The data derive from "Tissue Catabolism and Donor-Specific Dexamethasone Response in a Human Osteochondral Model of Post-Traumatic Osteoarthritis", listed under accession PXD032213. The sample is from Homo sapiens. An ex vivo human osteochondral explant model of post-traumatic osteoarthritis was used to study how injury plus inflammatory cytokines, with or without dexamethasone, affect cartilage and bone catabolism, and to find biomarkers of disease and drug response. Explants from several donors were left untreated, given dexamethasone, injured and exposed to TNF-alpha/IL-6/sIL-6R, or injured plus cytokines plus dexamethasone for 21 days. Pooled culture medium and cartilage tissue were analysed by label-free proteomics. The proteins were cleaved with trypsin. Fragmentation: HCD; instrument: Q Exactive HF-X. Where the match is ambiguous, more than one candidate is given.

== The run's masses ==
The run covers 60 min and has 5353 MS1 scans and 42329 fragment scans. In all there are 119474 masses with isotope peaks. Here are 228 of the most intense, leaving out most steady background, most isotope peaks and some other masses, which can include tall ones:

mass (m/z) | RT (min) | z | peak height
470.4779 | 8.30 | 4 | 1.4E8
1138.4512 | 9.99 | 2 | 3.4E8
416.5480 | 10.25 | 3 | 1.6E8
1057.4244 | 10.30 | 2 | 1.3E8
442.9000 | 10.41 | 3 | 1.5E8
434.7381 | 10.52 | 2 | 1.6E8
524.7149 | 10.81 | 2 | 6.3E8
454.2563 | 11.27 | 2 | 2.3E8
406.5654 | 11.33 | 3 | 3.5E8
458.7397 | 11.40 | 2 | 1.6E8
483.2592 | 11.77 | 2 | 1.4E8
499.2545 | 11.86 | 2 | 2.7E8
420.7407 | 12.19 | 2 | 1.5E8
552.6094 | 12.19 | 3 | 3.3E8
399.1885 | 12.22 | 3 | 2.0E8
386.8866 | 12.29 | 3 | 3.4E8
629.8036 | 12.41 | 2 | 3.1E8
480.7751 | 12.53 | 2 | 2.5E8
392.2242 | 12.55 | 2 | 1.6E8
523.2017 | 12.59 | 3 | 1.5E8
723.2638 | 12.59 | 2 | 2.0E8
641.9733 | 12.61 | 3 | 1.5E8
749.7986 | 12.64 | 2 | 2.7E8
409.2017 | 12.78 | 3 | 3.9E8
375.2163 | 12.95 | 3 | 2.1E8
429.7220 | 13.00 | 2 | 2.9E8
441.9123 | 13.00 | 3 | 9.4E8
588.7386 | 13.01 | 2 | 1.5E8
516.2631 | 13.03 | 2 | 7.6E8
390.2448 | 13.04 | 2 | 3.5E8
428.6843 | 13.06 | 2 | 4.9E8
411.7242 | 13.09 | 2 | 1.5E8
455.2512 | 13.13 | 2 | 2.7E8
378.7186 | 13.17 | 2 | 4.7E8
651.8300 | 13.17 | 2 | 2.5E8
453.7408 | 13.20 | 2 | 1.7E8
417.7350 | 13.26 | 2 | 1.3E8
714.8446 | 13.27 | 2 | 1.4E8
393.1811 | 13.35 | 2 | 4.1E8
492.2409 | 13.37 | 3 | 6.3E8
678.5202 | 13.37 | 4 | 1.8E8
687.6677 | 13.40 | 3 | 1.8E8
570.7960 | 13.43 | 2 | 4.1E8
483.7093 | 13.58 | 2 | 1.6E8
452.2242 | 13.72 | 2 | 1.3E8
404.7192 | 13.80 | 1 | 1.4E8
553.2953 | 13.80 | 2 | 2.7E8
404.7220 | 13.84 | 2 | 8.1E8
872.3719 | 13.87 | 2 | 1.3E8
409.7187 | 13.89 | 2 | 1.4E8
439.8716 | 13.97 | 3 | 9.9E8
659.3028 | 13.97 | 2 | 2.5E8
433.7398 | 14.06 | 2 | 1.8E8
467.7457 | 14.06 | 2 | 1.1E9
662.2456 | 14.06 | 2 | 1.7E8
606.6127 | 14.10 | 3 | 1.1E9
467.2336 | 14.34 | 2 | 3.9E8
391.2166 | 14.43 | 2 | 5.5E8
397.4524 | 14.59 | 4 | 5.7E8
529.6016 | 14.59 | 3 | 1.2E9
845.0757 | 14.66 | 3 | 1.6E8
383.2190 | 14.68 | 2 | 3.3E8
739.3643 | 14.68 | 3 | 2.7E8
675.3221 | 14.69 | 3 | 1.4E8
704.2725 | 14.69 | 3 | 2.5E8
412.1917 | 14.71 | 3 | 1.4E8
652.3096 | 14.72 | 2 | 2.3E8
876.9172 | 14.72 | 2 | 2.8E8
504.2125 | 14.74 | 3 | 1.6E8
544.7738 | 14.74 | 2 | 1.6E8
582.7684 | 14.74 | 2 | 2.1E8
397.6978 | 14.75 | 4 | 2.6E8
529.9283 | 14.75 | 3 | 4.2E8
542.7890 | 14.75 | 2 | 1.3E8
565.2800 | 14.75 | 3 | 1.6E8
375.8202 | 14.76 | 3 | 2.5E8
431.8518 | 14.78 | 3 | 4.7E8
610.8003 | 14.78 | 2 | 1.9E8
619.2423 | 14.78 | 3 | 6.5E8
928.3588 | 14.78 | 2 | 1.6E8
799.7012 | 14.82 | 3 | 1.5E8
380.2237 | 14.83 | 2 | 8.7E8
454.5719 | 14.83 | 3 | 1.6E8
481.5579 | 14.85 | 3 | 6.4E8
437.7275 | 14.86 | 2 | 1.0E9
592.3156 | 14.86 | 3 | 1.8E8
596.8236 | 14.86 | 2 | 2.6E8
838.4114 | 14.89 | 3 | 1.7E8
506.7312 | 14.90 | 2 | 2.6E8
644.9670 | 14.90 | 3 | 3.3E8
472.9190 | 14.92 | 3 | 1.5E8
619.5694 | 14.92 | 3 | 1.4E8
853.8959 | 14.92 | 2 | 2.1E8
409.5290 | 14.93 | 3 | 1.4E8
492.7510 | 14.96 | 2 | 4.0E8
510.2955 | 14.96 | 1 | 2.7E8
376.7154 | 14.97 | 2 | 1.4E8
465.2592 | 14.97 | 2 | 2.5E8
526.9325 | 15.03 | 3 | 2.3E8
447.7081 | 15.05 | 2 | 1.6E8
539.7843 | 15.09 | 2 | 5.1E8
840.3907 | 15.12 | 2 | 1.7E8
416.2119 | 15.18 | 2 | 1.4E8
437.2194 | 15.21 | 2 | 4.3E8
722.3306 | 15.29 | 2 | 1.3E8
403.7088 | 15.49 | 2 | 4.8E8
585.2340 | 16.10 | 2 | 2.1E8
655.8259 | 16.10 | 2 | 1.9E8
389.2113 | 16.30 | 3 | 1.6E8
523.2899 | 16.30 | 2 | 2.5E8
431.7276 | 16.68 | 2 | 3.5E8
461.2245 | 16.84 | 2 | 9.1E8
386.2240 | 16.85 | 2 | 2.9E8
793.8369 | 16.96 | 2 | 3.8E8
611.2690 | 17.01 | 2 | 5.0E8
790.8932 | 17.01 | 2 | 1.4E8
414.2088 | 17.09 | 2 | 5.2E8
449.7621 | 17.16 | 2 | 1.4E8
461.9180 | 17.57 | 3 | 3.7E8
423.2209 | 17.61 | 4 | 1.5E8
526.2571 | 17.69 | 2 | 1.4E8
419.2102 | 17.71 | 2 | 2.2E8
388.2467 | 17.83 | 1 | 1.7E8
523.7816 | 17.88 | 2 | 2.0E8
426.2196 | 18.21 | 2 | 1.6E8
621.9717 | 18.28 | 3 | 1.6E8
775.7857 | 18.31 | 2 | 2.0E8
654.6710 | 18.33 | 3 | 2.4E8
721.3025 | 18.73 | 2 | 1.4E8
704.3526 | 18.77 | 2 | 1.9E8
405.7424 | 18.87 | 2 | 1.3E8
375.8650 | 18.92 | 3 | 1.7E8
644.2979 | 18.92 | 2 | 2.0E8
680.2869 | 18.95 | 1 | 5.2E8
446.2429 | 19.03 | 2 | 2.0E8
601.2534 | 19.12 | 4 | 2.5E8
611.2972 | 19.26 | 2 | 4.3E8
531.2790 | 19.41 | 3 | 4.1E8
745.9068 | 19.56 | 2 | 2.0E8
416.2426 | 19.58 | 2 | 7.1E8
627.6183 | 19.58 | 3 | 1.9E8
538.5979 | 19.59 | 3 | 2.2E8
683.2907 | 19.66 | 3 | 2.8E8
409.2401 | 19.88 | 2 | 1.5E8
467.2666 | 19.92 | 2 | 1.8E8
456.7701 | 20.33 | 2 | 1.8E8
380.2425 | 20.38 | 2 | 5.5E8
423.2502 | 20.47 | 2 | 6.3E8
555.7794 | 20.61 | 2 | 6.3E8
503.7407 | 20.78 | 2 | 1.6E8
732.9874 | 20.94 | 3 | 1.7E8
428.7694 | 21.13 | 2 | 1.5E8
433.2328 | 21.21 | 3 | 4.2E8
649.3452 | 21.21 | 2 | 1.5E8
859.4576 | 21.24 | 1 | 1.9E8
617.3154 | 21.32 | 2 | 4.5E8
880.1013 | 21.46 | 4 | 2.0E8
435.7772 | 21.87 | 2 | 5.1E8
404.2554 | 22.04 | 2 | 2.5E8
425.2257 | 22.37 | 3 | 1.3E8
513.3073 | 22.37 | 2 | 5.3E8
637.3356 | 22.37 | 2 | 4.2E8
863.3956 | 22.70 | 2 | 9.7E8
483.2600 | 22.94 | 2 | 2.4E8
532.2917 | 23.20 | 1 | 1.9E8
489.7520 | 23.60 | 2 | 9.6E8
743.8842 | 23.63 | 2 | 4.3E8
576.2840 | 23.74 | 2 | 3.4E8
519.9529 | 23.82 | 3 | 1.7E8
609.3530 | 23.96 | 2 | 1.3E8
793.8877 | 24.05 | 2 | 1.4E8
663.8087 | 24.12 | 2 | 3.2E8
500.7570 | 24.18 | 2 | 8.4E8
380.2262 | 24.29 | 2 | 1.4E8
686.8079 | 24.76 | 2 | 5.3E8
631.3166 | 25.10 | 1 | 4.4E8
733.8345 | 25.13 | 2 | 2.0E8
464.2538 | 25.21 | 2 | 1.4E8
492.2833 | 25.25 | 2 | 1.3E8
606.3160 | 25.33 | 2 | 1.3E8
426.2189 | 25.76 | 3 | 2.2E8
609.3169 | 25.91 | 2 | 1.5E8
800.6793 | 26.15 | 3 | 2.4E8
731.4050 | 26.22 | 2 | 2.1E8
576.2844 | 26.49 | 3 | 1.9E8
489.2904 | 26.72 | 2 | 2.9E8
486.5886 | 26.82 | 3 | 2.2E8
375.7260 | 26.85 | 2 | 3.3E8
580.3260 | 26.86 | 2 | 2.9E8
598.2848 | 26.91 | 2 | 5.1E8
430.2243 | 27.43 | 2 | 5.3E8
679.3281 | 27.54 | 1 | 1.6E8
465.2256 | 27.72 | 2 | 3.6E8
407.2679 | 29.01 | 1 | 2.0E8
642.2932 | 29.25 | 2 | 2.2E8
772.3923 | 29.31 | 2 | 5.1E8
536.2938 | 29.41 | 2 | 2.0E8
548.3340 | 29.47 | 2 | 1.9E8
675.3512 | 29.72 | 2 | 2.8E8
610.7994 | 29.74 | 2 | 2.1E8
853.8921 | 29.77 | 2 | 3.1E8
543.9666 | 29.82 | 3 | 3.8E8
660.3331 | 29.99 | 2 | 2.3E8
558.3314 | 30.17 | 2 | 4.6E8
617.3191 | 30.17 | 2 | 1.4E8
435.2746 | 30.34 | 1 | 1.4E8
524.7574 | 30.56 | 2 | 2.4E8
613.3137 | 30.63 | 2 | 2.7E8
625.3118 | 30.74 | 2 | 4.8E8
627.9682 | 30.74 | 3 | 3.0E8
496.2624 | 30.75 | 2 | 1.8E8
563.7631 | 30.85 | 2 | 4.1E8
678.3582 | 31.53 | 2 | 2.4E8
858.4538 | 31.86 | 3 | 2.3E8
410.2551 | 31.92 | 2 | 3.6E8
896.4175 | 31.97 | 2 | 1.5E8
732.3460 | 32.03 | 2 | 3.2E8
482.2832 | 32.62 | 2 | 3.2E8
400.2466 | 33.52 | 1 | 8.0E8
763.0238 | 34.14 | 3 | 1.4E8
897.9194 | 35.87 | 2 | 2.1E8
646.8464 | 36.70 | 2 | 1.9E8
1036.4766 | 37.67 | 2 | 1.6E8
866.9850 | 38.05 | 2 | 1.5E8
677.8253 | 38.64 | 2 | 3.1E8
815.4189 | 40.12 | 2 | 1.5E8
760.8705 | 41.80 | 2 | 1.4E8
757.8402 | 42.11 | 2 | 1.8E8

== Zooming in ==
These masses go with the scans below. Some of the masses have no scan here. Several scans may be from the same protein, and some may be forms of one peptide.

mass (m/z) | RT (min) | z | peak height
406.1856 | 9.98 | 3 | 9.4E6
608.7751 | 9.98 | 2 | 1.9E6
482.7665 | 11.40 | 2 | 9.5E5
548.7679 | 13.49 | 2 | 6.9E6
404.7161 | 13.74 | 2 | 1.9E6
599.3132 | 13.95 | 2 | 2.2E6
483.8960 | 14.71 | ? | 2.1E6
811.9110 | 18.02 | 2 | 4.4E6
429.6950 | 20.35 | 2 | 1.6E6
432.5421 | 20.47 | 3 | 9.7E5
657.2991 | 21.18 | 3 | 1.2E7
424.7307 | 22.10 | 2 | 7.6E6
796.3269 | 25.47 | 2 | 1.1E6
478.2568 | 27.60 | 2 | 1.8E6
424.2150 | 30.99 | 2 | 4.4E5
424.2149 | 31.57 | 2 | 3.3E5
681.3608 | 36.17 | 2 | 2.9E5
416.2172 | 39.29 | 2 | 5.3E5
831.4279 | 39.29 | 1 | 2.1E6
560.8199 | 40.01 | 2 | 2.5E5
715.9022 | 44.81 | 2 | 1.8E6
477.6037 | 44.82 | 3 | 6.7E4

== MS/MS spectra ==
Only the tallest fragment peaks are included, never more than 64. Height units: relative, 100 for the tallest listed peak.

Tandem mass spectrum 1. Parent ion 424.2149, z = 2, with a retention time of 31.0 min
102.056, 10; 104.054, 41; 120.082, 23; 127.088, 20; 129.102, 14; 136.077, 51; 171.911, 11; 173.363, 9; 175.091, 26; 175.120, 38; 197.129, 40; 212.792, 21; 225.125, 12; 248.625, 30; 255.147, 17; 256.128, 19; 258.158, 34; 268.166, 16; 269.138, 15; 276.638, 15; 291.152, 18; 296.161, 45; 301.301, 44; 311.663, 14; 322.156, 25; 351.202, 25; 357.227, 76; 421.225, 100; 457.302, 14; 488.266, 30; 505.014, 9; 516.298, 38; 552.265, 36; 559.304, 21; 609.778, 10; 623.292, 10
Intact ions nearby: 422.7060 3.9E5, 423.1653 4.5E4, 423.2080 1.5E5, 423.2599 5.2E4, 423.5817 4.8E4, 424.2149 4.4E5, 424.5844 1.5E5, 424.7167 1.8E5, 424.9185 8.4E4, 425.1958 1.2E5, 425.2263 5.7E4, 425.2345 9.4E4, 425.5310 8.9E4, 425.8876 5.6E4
Peak identities:
175.120	y_1
322.156	y_2
421.225	y_3
552.265	y_4
276.638	y_4^2
225.125	b_2
296.161	b_3
258.158	y_2-CH4SO
357.227	y_3-CH4SO
488.266	y_4-CH4SO
559.304	y_5-CH4SO
197.129	a_2
268.166	a_3
104.054	Imm-M
Proposed sequence: (-17.03)-QLAMVM(+15.99)R
Confidence in the match: 99%
Alternative assignments: nothing close

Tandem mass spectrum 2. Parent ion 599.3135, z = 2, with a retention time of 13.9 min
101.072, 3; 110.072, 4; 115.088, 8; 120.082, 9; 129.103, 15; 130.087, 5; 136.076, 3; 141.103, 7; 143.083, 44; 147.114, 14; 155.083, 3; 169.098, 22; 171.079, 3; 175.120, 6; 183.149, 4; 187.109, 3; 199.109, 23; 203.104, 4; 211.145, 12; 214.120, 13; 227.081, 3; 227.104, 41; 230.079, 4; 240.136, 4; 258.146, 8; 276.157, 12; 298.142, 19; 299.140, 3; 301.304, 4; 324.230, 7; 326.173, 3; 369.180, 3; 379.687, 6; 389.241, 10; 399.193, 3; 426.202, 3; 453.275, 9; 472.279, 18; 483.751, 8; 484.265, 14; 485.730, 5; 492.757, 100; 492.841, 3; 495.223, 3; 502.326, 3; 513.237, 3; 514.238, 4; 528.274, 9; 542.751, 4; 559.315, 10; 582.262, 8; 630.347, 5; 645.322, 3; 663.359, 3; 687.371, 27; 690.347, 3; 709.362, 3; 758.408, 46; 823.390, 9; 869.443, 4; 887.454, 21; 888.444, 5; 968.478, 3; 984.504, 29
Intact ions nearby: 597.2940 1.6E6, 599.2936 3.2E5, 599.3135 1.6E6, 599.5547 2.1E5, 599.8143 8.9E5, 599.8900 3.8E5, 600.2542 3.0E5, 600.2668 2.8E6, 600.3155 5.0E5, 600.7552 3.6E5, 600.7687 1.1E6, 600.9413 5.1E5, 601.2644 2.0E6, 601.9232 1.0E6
Peak identities:
147.114	y_1
276.157	y_2
472.279	y_4
559.315	y_5
630.347	y_6
687.371	y_7
758.408	y_8
887.454	y_9
984.504	y_10
492.757	y_10^2
528.274	y_11^2
143.083	b_2
214.120	b_3
129.103	y_1-H2O
130.087	y_1-NH3
258.146	y_2-H2O
869.443	y_9-H2O
483.751	y_10-H2O^2
115.088	a_2
141.103	internal AP-CO
169.098	internal AP
199.109	internal PE-CO
227.104	internal PE
240.136	internal AAP
298.142	internal APE
326.173	internal PVE
369.180	internal AAPE
426.202	internal PEAGA
513.237	internal PEAGAS
Proposed sequence: AAAPEAGASPVEK
Confidence in the match: 99%
Alternative assignments: nothing close

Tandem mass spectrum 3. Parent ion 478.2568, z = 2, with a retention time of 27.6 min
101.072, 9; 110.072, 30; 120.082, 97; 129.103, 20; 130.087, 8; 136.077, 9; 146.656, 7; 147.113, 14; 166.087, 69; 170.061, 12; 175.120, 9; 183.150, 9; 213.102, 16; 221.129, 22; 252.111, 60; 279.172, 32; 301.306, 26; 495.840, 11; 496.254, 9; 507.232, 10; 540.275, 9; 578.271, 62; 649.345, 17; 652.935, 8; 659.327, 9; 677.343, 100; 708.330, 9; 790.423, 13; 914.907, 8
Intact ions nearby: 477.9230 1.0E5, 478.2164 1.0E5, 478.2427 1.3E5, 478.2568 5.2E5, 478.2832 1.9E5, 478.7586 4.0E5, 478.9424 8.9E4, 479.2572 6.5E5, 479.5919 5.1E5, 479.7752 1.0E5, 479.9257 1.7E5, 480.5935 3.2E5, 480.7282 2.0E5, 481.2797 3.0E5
Peak identities:
166.087	y_1
279.172	y_2
252.111	b_2
507.232	b_5
578.271	b_6
677.343	b_7
790.423	b_8
659.327	b_7-H2O
649.345	a_7
110.072	Imm-H
120.082	Imm-F
Proposed sequence: HNPTGAVLF
Confidence in the match: 99%
Alternative assignments: nothing close

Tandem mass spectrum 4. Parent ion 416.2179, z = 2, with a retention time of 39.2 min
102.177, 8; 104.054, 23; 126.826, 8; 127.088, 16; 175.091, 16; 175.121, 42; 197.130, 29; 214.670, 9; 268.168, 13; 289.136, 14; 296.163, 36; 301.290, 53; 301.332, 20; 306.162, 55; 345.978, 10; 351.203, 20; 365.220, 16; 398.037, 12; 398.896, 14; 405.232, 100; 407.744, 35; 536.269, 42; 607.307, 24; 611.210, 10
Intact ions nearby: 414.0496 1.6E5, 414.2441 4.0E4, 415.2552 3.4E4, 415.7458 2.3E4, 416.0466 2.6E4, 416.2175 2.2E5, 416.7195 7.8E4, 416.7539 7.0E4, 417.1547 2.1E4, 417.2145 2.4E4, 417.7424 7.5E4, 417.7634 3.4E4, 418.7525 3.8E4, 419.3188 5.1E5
Against scan 1, the neutral mass is about 15.99 Da lighter. Shared peaks include that scan's b_3 and y_1. Moved by the same mass: scan 1's y_2 to 306.162, y_3 to 405.232, y_4 to 536.269.
Peak identities:
175.121	y_1
306.162	y_2
405.232	y_3
536.269	y_4
607.307	y_5
296.163	b_3
289.136	y_2-NH3
197.130	a_2
268.168	a_3
104.054	Imm-M
Proposed sequence: (-17.03)-QLAMVMR
Confidence in the match: 99%
Alternative assignments: nothing close

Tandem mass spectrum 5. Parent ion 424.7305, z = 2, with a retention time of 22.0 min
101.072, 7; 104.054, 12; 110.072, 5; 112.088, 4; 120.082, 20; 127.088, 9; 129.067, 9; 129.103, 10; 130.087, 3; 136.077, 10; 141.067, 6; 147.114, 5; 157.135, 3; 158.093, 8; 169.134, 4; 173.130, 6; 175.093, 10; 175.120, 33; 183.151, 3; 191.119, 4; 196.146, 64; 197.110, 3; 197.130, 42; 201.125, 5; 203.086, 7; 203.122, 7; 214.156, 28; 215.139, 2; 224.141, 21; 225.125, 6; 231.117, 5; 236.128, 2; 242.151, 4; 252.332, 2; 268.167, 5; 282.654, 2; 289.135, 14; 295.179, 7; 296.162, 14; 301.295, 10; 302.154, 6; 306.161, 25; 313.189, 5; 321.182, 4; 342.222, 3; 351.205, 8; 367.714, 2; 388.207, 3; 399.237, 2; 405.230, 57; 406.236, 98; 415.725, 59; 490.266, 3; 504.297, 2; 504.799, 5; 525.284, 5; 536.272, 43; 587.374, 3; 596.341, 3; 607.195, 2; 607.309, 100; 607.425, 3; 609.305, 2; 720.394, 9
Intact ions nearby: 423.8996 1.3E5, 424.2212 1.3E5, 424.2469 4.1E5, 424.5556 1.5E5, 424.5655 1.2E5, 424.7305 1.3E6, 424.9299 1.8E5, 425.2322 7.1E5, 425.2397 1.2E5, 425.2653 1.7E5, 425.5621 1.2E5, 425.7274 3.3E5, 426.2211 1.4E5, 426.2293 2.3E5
Compared with scan 4, the neutral mass is about 17.03 Da heavier. Shared peaks include scan 4's y_1, y_2, y_3, y_4 and y_5. Shifted by that mass: scan 4's b_3 to 313.189.
Peak identities:
175.120	y_1
306.161	y_2
405.230	y_3
536.272	y_4
607.309	y_5
720.394	y_6
242.151	b_2
313.189	b_3
158.093	y_1-NH3
289.135	y_2-NH3
388.207	y_3-NH3
224.141	b_2-H2O
225.125	b_2-NH3
295.179	b_3-H2O
296.162	b_3-NH3
525.284	b_5-H2O
101.072	a_1
214.156	a_2
415.725	precursor-H2O^2
175.093	internal AM-CO
203.086	internal AM
203.122	internal MV-CO
231.117	internal MV
302.154	internal AMV
104.054	Imm-M
112.088	Imm-R-NH3
Proposed sequence: QLAMVMR
Confidence in the match: 99%
Alternative assignments: nothing close

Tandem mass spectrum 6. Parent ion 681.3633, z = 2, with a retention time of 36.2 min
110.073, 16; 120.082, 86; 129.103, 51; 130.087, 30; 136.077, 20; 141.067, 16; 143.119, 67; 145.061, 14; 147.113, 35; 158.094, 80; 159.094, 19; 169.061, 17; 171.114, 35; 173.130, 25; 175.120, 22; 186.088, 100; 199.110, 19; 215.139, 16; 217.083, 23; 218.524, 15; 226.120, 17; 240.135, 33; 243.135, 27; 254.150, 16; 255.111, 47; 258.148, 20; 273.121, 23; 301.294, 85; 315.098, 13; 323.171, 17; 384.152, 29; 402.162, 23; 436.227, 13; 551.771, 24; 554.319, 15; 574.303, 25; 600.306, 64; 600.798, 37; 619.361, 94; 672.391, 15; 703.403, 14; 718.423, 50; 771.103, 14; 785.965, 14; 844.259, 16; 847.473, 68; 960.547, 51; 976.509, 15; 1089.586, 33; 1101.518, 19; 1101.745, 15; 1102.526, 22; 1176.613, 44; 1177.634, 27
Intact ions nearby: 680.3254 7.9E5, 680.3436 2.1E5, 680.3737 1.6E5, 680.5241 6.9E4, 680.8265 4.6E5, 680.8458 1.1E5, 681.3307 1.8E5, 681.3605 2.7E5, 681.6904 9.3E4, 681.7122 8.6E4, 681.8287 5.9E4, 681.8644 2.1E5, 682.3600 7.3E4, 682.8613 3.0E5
Peak identities:
175.120	y_1
619.361	y_5
718.423	y_6
847.473	y_7
960.547	y_8
1089.586	y_9
1176.613	y_10
186.088	b_2
273.121	b_3
402.162	b_4
169.061	b_2-NH3
255.111	b_3-H2O
384.152	b_4-H2O
158.094	a_2
215.139	internal EI-CO
217.083	internal SE
243.135	internal EI
120.082	Imm-F
Proposed sequence: NASEIEVPFVTR
Confidence in the match: 99%
Alternative assignments: nothing close

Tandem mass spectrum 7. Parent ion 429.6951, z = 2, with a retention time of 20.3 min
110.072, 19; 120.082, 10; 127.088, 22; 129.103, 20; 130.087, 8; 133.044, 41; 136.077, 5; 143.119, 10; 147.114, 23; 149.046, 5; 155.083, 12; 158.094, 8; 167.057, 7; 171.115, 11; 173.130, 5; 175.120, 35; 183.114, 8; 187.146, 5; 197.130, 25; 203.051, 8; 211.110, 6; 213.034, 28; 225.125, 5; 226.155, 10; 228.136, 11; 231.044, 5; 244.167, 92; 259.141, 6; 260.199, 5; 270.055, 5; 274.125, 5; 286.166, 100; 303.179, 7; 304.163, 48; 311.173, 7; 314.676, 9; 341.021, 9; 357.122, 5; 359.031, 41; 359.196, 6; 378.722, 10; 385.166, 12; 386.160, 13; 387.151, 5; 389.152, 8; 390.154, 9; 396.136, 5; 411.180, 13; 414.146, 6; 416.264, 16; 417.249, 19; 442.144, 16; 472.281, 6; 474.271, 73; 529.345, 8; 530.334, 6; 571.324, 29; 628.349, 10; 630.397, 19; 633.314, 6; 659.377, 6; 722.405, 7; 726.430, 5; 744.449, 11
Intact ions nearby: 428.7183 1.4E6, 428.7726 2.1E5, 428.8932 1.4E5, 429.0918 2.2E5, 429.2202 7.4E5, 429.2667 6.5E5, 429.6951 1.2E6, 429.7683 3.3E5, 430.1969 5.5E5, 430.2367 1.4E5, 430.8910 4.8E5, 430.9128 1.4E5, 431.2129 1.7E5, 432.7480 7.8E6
Peak identities:
175.120	y_1
304.163	y_2
417.249	y_3
474.271	y_4
571.324	y_5
286.166	y_5^2
628.349	y_6
314.676	y_6^2
231.044	b_2
442.144	b_5
158.094	y_1-NH3
213.034	b_2-H2O
270.055	b_3-H2O
203.051	a_2
414.146	a_5
Proposed sequence: C(+39.99)SGPGLER
Confidence in the match: 75%
Alternative assignments: other (confidence 25%)

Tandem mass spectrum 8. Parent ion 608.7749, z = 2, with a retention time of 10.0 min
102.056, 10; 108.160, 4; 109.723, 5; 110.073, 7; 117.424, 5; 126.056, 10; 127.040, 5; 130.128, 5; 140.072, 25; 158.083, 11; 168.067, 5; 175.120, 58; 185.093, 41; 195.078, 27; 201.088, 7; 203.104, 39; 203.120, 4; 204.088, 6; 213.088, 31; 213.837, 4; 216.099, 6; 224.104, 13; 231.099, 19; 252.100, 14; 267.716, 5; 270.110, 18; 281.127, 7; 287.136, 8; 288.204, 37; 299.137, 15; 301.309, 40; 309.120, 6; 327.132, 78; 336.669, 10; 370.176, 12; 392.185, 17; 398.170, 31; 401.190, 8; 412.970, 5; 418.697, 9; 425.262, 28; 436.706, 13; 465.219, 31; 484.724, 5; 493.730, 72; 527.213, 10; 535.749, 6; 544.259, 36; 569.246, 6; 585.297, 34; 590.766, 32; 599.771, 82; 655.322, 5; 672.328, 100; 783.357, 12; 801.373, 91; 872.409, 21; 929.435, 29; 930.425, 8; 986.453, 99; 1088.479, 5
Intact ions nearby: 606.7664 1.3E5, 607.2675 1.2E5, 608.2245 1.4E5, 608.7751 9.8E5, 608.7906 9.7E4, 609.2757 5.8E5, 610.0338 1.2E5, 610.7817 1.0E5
Peak identities:
175.120	y_1
288.204	y_2
425.262	y_3
585.297	y_4
672.328	y_5
336.669	y_5^2
801.373	y_6
401.190	y_6^2
872.409	y_7
436.706	y_7^2
929.435	y_8
465.219	y_8^2
986.453	y_9
493.730	y_9^2
544.259	y_10^2
231.099	b_2
783.357	y_6-H2O
392.185	y_6-H2O^2
484.724	y_9-H2O^2
213.088	b_2-H2O
270.110	b_3-H2O
327.132	b_4-H2O
398.170	b_5-H2O
527.213	b_6-H2O
102.056	a_1
203.104	a_2
599.771	precursor-H2O^2
201.088	internal AE
216.099	internal TGG
287.136	internal TGGA
110.073	Imm-H
Proposed sequence: ETGGAESC(+57.02)HIR
Confidence in the match: 99%
Alternative assignments: nothing close

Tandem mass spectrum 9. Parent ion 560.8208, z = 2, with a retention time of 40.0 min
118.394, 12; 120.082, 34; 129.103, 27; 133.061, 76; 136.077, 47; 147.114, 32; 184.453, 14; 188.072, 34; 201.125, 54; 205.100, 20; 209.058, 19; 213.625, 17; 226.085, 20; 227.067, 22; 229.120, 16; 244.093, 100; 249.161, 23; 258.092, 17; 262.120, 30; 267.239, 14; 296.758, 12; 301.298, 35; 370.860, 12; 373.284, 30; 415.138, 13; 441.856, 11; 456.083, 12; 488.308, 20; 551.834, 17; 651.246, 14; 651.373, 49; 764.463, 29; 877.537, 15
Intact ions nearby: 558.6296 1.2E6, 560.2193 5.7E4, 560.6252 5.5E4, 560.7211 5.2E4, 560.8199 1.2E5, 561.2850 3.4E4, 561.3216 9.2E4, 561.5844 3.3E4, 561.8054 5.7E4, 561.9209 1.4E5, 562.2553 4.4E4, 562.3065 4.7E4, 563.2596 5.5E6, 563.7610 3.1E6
Peak identities:
147.114	y_1
373.284	y_3
488.308	y_4
651.373	y_5
764.463	y_6
877.537	y_7
244.093	b_2
129.103	y_1-H2O
226.085	b_2-H2O
227.067	b_2-NH3
201.125	internal N(+0.98)L-CO
229.120	internal N(+0.98)L
136.077	Imm-Y
Proposed sequence: DQLIYN(+0.98)LLK
Confidence in the match: 98%
Alternative assignments: nothing close

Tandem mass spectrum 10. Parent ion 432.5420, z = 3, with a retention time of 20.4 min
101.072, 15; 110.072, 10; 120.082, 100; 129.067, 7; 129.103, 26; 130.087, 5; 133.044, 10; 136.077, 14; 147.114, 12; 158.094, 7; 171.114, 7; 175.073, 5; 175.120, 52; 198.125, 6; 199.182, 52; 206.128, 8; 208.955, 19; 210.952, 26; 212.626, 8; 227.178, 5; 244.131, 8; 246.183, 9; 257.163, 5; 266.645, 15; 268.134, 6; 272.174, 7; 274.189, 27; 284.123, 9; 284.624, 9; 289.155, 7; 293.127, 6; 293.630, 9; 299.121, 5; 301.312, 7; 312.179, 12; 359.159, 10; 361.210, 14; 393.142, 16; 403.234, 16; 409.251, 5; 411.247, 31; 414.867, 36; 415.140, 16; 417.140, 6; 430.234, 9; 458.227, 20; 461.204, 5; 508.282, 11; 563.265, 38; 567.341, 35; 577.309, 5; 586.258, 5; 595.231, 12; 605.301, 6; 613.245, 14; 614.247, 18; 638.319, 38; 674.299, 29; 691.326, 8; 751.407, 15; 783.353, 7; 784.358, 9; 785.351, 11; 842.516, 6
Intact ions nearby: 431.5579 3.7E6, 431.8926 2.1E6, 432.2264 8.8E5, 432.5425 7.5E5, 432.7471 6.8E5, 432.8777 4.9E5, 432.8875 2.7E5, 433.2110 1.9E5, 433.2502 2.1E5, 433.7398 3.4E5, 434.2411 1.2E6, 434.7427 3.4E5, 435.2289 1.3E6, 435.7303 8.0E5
Peak identities:
175.120	y_1
274.189	y_2
403.234	y_3
563.265	y_4
691.326	y_5
244.131	b_2
359.159	b_3
458.227	b_4
605.301	b_5
158.094	y_1-NH3
257.163	y_2-NH3
674.299	y_5-NH3
430.234	a_4
101.072	Imm-Q
120.082	Imm-F
133.044	Imm-C(cam)
Proposed sequence: N(+0.98)KDVFQC(+57.02)EVR
Confidence in the match: 98%
Alternative assignments: nothing close

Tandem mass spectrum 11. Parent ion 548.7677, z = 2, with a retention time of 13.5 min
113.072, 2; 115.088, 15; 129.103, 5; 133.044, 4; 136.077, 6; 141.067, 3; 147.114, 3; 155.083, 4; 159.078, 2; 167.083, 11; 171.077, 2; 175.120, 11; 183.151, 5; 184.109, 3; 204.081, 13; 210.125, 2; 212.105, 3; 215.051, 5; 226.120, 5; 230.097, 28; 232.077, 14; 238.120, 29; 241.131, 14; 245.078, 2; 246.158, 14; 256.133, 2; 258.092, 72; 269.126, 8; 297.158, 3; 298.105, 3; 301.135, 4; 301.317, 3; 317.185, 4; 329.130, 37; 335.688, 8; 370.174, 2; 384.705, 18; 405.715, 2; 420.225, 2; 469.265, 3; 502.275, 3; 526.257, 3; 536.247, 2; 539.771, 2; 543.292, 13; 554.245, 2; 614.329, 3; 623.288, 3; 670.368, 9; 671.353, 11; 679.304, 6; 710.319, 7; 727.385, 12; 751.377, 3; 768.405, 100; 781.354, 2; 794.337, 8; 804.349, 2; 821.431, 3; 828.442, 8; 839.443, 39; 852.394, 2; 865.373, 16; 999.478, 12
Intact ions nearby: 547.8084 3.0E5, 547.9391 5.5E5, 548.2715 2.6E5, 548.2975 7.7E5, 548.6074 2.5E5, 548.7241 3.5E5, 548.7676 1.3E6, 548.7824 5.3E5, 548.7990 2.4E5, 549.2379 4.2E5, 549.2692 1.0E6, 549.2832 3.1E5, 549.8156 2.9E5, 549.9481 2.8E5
Peak identities:
175.120	y_1
246.158	y_2
543.292	y_5
614.329	y_6
671.353	y_7
768.405	y_8
384.705	y_8^2
839.443	y_9
420.225	y_9^2
999.478	y_10
258.092	b_2
329.130	b_3
554.245	b_6
751.377	y_8-NH3
821.431	y_9-H2O
230.097	a_2
301.135	a_3
155.083	internal PG
204.081	internal C(+57.02)A-CO
226.120	internal APG
232.077	internal C(+57.02)A
297.158	internal APGA
133.044	Imm-C(cam)
Proposed sequence: PC(+57.02)APGAPAEAR
Confidence in the match: 99%
Alternative assignments: nothing close

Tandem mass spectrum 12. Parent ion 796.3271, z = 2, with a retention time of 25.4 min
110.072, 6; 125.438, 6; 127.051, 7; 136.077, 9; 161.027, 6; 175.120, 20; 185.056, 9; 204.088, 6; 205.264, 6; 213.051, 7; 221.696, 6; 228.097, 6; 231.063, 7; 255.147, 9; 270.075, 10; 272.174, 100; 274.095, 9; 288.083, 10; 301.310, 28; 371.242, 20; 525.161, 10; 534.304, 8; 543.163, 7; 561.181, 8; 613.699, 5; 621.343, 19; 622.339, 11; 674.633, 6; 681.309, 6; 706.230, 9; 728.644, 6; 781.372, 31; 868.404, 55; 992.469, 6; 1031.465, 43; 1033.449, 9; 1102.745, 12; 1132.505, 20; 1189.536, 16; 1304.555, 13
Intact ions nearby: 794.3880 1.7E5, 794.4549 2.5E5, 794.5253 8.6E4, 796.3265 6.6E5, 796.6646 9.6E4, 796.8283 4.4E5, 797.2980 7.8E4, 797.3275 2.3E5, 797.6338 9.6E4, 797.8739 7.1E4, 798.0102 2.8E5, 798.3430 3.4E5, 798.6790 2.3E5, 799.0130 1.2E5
Peak identities:
175.120	y_1
272.174	y_2
371.242	y_3
534.304	y_4
621.343	y_5
781.372	y_6
868.404	y_7
1031.465	y_8
1132.505	y_9
1189.536	y_10
1304.555	y_11
231.063	b_2
288.083	b_3
561.181	b_6
255.147	y_2-NH3
213.051	b_2-H2O
270.075	b_3-H2O
543.163	b_6-H2O
706.230	b_7-H2O
136.077	Imm-Y
Proposed sequence: DN(+0.98)GN(+0.98)GTYSC(+57.02)SYVPR
Confidence in the match: 98%
Alternative assignments: nothing close

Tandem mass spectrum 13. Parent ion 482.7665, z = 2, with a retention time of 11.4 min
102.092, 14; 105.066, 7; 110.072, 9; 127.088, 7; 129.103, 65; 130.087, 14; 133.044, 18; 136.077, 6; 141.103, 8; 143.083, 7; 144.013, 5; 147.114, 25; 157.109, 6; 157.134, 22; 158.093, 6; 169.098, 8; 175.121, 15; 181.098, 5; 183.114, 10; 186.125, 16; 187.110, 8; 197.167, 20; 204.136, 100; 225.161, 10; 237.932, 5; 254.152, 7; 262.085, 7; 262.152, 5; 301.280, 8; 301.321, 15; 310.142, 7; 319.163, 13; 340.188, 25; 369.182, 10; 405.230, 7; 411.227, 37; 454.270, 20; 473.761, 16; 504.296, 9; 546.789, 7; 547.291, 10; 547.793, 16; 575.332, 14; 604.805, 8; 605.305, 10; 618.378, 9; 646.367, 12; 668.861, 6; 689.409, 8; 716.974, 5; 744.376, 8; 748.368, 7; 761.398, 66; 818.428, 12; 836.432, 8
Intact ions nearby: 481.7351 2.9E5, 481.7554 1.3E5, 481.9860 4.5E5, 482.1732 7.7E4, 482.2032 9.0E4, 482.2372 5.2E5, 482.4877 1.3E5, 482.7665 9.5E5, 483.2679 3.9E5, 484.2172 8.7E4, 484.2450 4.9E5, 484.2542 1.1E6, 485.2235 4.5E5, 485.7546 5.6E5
Peak identities:
147.114	y_1
204.136	y_2
319.163	y_3
405.230	b_3
504.296	b_4
575.332	b_5
646.367	b_6
761.398	b_7
818.428	b_8
129.103	y_1-H2O
130.087	y_1-NH3
186.125	y_2-H2O
187.110	y_2-NH3
744.376	b_7-NH3
618.378	a_6
473.761	precursor-H2O^2
Proposed sequence: RTFVAADGK
Confidence in the match: 99%
Alternative assignments: nothing close

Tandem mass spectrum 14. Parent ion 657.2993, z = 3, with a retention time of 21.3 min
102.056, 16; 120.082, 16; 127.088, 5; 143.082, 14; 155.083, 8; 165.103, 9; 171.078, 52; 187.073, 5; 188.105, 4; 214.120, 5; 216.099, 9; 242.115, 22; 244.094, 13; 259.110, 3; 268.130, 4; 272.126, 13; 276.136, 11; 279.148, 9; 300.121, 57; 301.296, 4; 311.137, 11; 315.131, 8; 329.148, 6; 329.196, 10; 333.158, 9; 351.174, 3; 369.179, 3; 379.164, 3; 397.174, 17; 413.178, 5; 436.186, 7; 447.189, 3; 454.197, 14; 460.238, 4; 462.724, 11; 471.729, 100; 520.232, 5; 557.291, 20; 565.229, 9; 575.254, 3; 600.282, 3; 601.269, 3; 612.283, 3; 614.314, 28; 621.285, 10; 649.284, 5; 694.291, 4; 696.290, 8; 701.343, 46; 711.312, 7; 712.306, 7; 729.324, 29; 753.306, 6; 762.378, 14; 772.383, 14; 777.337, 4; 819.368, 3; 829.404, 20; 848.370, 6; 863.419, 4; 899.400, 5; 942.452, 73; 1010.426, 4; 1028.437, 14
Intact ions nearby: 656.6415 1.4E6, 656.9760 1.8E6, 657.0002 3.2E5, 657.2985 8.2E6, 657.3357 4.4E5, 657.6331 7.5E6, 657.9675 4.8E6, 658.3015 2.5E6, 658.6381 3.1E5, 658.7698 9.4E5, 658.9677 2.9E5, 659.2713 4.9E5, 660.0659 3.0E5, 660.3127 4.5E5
Peak identities: no ion series assigned
Proposed sequence: no confident match

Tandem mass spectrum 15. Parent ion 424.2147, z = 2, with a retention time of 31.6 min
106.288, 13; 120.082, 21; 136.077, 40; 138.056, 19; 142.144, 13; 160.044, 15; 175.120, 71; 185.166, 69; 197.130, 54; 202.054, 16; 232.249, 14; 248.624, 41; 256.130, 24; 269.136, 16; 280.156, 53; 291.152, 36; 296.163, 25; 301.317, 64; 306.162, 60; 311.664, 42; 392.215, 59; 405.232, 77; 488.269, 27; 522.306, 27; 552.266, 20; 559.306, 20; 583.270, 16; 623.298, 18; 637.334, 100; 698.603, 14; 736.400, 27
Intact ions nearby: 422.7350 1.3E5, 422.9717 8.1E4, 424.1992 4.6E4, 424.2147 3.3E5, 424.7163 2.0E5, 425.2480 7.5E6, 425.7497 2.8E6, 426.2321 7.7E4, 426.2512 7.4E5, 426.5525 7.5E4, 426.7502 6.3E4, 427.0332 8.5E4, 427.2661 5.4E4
The same precursor as scan 1. A modification may sit on another residue here, which would move the fragments between the two sites. Shared peaks include scan 1's b_3, y_1 and y_4.
Peak identities:
175.120	y_1
306.162	y_2
405.232	y_3
552.266	y_4
296.163	b_3
488.269	y_4-CH4SO
559.306	y_5-CH4SO
197.130	a_2
392.215	precursor-CH4SO^2
Proposed sequence: (-17.03)-QLAM(+15.99)VMR
Confidence in the match: 99%
Alternative assignments: nothing close

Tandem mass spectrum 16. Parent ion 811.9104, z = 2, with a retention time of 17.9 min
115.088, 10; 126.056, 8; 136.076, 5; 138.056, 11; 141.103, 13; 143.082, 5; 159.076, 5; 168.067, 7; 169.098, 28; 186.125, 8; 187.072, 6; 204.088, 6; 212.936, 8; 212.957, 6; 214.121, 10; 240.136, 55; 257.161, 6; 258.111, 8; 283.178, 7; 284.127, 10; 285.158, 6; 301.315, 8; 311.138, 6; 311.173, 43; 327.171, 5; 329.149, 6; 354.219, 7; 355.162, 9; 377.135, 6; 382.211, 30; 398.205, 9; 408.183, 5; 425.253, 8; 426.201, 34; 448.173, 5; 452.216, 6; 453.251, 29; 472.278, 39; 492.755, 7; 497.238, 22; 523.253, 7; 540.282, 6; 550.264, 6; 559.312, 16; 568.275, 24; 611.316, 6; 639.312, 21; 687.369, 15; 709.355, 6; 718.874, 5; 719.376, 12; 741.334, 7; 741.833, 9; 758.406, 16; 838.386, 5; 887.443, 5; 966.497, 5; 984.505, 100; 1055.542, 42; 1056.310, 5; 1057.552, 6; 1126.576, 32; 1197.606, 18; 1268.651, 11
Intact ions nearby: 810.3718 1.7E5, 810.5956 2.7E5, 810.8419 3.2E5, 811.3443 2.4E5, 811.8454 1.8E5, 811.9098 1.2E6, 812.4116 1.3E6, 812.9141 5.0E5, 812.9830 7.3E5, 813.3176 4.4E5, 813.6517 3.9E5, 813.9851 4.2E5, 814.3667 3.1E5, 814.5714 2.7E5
Against scan 2, this peptide measures about 425.19 Da heavier. Recurring here: that scan's y_4, y_5, y_7, y_8, y_9, y_10 and y_10^2. Moved by the same mass: that scan's b_2 to 568.275 (b_7 here), b_3 to 639.312 (b_8 here), y_6 to 1055.542 (y_11 here).
Peak identities:
472.278	y_4
559.312	y_5
687.369	y_7
758.406	y_8
887.443	y_9
984.505	y_10
492.755	y_10^2
1055.542	y_11
1126.576	y_12
1197.606	y_13
1268.651	y_14
718.874	y_16^2
187.072	b_2
284.127	b_3
355.162	b_4
426.201	b_5
497.238	b_6
568.275	b_7
639.312	b_8
966.497	y_10-H2O
550.264	b_7-H2O
159.076	a_2
398.205	a_5
540.282	a_7
611.316	a_8
115.088	internal AA-CO
141.103	internal PA-CO
143.082	internal AA
169.098	internal PA
214.121	internal AAA
240.136	internal PAA
258.111	internal EAG
285.158	internal AAAA
311.173	internal PAAA
329.149	internal EAGA
382.211	internal PAAAA
Proposed sequence: GEPAAAAAPEAGASPVEK
Confidence in the match: 99%
Alternative assignments: nothing close

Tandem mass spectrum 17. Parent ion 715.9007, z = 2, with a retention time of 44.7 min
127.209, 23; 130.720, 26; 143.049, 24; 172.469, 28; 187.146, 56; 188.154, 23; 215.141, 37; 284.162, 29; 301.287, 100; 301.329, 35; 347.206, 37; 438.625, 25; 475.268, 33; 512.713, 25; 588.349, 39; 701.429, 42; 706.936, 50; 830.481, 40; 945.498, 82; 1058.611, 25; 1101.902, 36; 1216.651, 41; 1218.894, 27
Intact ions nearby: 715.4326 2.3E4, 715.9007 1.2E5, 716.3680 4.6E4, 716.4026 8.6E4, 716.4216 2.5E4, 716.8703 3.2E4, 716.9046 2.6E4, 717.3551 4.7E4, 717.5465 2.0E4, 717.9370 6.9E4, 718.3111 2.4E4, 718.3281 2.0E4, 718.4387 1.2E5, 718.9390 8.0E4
Peak identities:
347.206	y_3
475.268	y_4
588.349	y_5
701.429	y_6
830.481	y_7
945.498	y_8
1058.611	y_9
1216.651	y_11
215.141	b_2
284.162	b_3-H2O
187.146	a_2
Proposed sequence: LTSALDELLQATR
Confidence in the match: 99%
Alternative assignments: nothing close

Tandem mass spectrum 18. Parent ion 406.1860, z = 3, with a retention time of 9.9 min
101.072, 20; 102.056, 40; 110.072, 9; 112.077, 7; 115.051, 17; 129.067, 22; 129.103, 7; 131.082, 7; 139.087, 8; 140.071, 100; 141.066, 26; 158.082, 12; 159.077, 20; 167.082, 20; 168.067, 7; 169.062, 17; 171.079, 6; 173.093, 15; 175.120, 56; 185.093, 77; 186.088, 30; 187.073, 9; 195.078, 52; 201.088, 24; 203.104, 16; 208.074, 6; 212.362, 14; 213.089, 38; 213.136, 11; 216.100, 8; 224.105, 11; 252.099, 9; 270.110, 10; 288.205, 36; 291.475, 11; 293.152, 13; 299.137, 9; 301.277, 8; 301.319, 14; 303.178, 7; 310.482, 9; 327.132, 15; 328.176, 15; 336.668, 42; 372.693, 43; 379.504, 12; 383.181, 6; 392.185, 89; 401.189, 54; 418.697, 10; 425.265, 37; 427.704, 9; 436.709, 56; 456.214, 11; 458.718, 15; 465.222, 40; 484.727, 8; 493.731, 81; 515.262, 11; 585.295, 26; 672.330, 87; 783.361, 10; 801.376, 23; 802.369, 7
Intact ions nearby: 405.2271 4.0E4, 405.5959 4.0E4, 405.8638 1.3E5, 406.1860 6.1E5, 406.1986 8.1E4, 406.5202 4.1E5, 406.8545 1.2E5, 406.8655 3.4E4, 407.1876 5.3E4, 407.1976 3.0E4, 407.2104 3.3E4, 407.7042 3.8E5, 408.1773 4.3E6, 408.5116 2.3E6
Same neutral mass as scan 8, in a different charge state and at about the same time. Shared peaks include scan 8's y_4, y_5, y_5^2, y_6, y_6^2, y_7^2, y_8^2 and y_9^2.
Peak identities:
175.120	y_1
288.205	y_2
425.265	y_3
213.136	y_3^2
585.295	y_4
293.152	y_4^2
672.330	y_5
336.668	y_5^2
801.376	y_6
401.189	y_6^2
436.709	y_7^2
465.222	y_8^2
310.482	y_8^3
493.731	y_9^2
783.361	y_6-H2O
392.185	y_6-H2O^2
427.704	y_7-H2O^2
456.214	y_8-H2O^2
484.727	y_9-H2O^2
213.089	b_2-H2O
270.110	b_3-H2O
327.132	b_4-H2O
102.056	a_1
203.104	a_2
101.072	internal GA-CO
115.051	internal GG
129.067	internal GA
131.082	internal TG-CO
141.066	internal TG-H2O
159.077	internal TG
173.093	internal AE-CO
186.088	internal GGA
201.088	internal AE
216.100	internal TGG
110.072	Imm-H
Proposed sequence: ETGGAESC(+57.02)HIR
Confidence in the match: 99%
Alternative assignments: nothing close

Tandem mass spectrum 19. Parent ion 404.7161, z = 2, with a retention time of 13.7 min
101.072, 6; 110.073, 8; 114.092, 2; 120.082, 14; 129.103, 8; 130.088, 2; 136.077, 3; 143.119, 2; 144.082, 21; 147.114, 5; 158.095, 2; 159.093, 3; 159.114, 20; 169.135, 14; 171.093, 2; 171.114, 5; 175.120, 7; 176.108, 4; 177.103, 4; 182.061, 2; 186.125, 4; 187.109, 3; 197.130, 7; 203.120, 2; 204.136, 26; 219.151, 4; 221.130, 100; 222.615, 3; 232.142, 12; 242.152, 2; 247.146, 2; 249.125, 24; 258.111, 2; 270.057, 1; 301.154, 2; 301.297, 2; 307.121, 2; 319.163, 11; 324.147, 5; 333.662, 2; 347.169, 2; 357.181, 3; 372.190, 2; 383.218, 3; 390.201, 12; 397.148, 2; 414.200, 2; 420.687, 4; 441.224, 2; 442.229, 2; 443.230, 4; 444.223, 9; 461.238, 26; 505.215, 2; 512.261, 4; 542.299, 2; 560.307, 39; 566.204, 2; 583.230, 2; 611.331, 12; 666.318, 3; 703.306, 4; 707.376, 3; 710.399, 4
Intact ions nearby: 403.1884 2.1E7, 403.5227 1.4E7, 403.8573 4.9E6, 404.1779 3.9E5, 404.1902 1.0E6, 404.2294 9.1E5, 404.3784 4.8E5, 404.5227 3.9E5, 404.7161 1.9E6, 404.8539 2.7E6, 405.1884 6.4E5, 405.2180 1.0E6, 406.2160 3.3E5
Compared with scan 13, the neutral mass is about 156.10 Da lighter. Shared peaks include scan 13's y_1, y_2 and y_3. Moved by the same mass: that scan's b_3 to 249.125 (b_2 here).
Peak identities:
147.114	y_1
204.136	y_2
319.163	y_3
390.201	y_4
461.238	y_5
560.307	y_6
707.376	y_7
249.125	b_2
129.103	y_1-H2O
130.088	y_1-NH3
186.125	y_2-H2O
187.109	y_2-NH3
301.154	y_3-H2O
372.190	y_4-H2O
443.230	y_5-H2O
542.299	y_6-H2O
221.130	a_2
143.119	internal VA-CO
171.114	internal VA
219.151	internal FV-CO
242.152	internal VAA
247.146	internal FV
258.111	internal AAD
357.181	internal VAAD
120.082	Imm-F
Proposed sequence: TFVAADGK
Confidence in the match: 99%
Alternative assignments: nothing close

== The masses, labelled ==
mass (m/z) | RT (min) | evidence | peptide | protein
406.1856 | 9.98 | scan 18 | ETGGAESC(+57.02)HIR | PTX3
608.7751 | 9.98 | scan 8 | ETGGAESC(+57.02)HIR | PTX3
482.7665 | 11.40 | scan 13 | RTFVAADGK | SERPINE2
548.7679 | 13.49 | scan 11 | PC(+57.02)APGAPAEAR | PTX3
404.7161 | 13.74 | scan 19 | TFVAADGK | SERPINE2
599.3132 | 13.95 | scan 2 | AAAPEAGASPVEK | MARCKS
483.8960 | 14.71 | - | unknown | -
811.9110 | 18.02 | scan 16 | GEPAAAAAPEAGASPVEK | MARCKS
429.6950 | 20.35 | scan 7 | C(+39.99)SGPGLER (uncertain) | FLNA, if the peptide is right
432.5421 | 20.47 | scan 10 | N(+0.98)KDVFQC(+57.02)EVR | SERPINE2
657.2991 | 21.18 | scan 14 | unknown | -
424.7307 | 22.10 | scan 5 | QLAMVMR | SERPINE2
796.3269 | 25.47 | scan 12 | DN(+0.98)GN(+0.98)GTYSC(+57.02)SYVPR | FLNA
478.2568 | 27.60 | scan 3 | HNPTGAVLF | SERPINE2
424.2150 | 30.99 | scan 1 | (-17.03)-QLAMVM(+15.99)R | SERPINE2
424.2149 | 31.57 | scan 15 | (-17.03)-QLAM(+15.99)VMR | SERPINE2
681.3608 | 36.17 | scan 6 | NASEIEVPFVTR | SERPINE2
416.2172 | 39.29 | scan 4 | (-17.03)-QLAMVMR | SERPINE2
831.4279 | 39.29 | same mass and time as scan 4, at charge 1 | (-17.03)-QLAMVMR | SERPINE2
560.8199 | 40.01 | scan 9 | DQLIYN(+0.98)LLK | LDHA
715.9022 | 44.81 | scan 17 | LTSALDELLQATR | PTX3
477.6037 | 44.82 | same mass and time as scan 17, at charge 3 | LTSALDELLQATR | PTX3

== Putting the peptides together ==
- Scans 1, 3, 4, 5, 6, 10, 13, 15 and 19: 6 peptides of Glia-derived nexin (SERPINE2, P07093). These scans cover residues 76-82, 118-139, 205-213 and 383-391 of its 398 residues.
- Scans 2 and 16: 2 peptides of Myristoylated alanine-rich C-kinase substrate (MARCKS, P29966). These scans cover residues 88-105 of its 332 residues.
- Scans 8, 11, 17 and 18: 3 peptides of Pentraxin-related protein PTX3 (PTX3, P26022). These scans cover residues 102-125 and 350-360 of its 381 residues.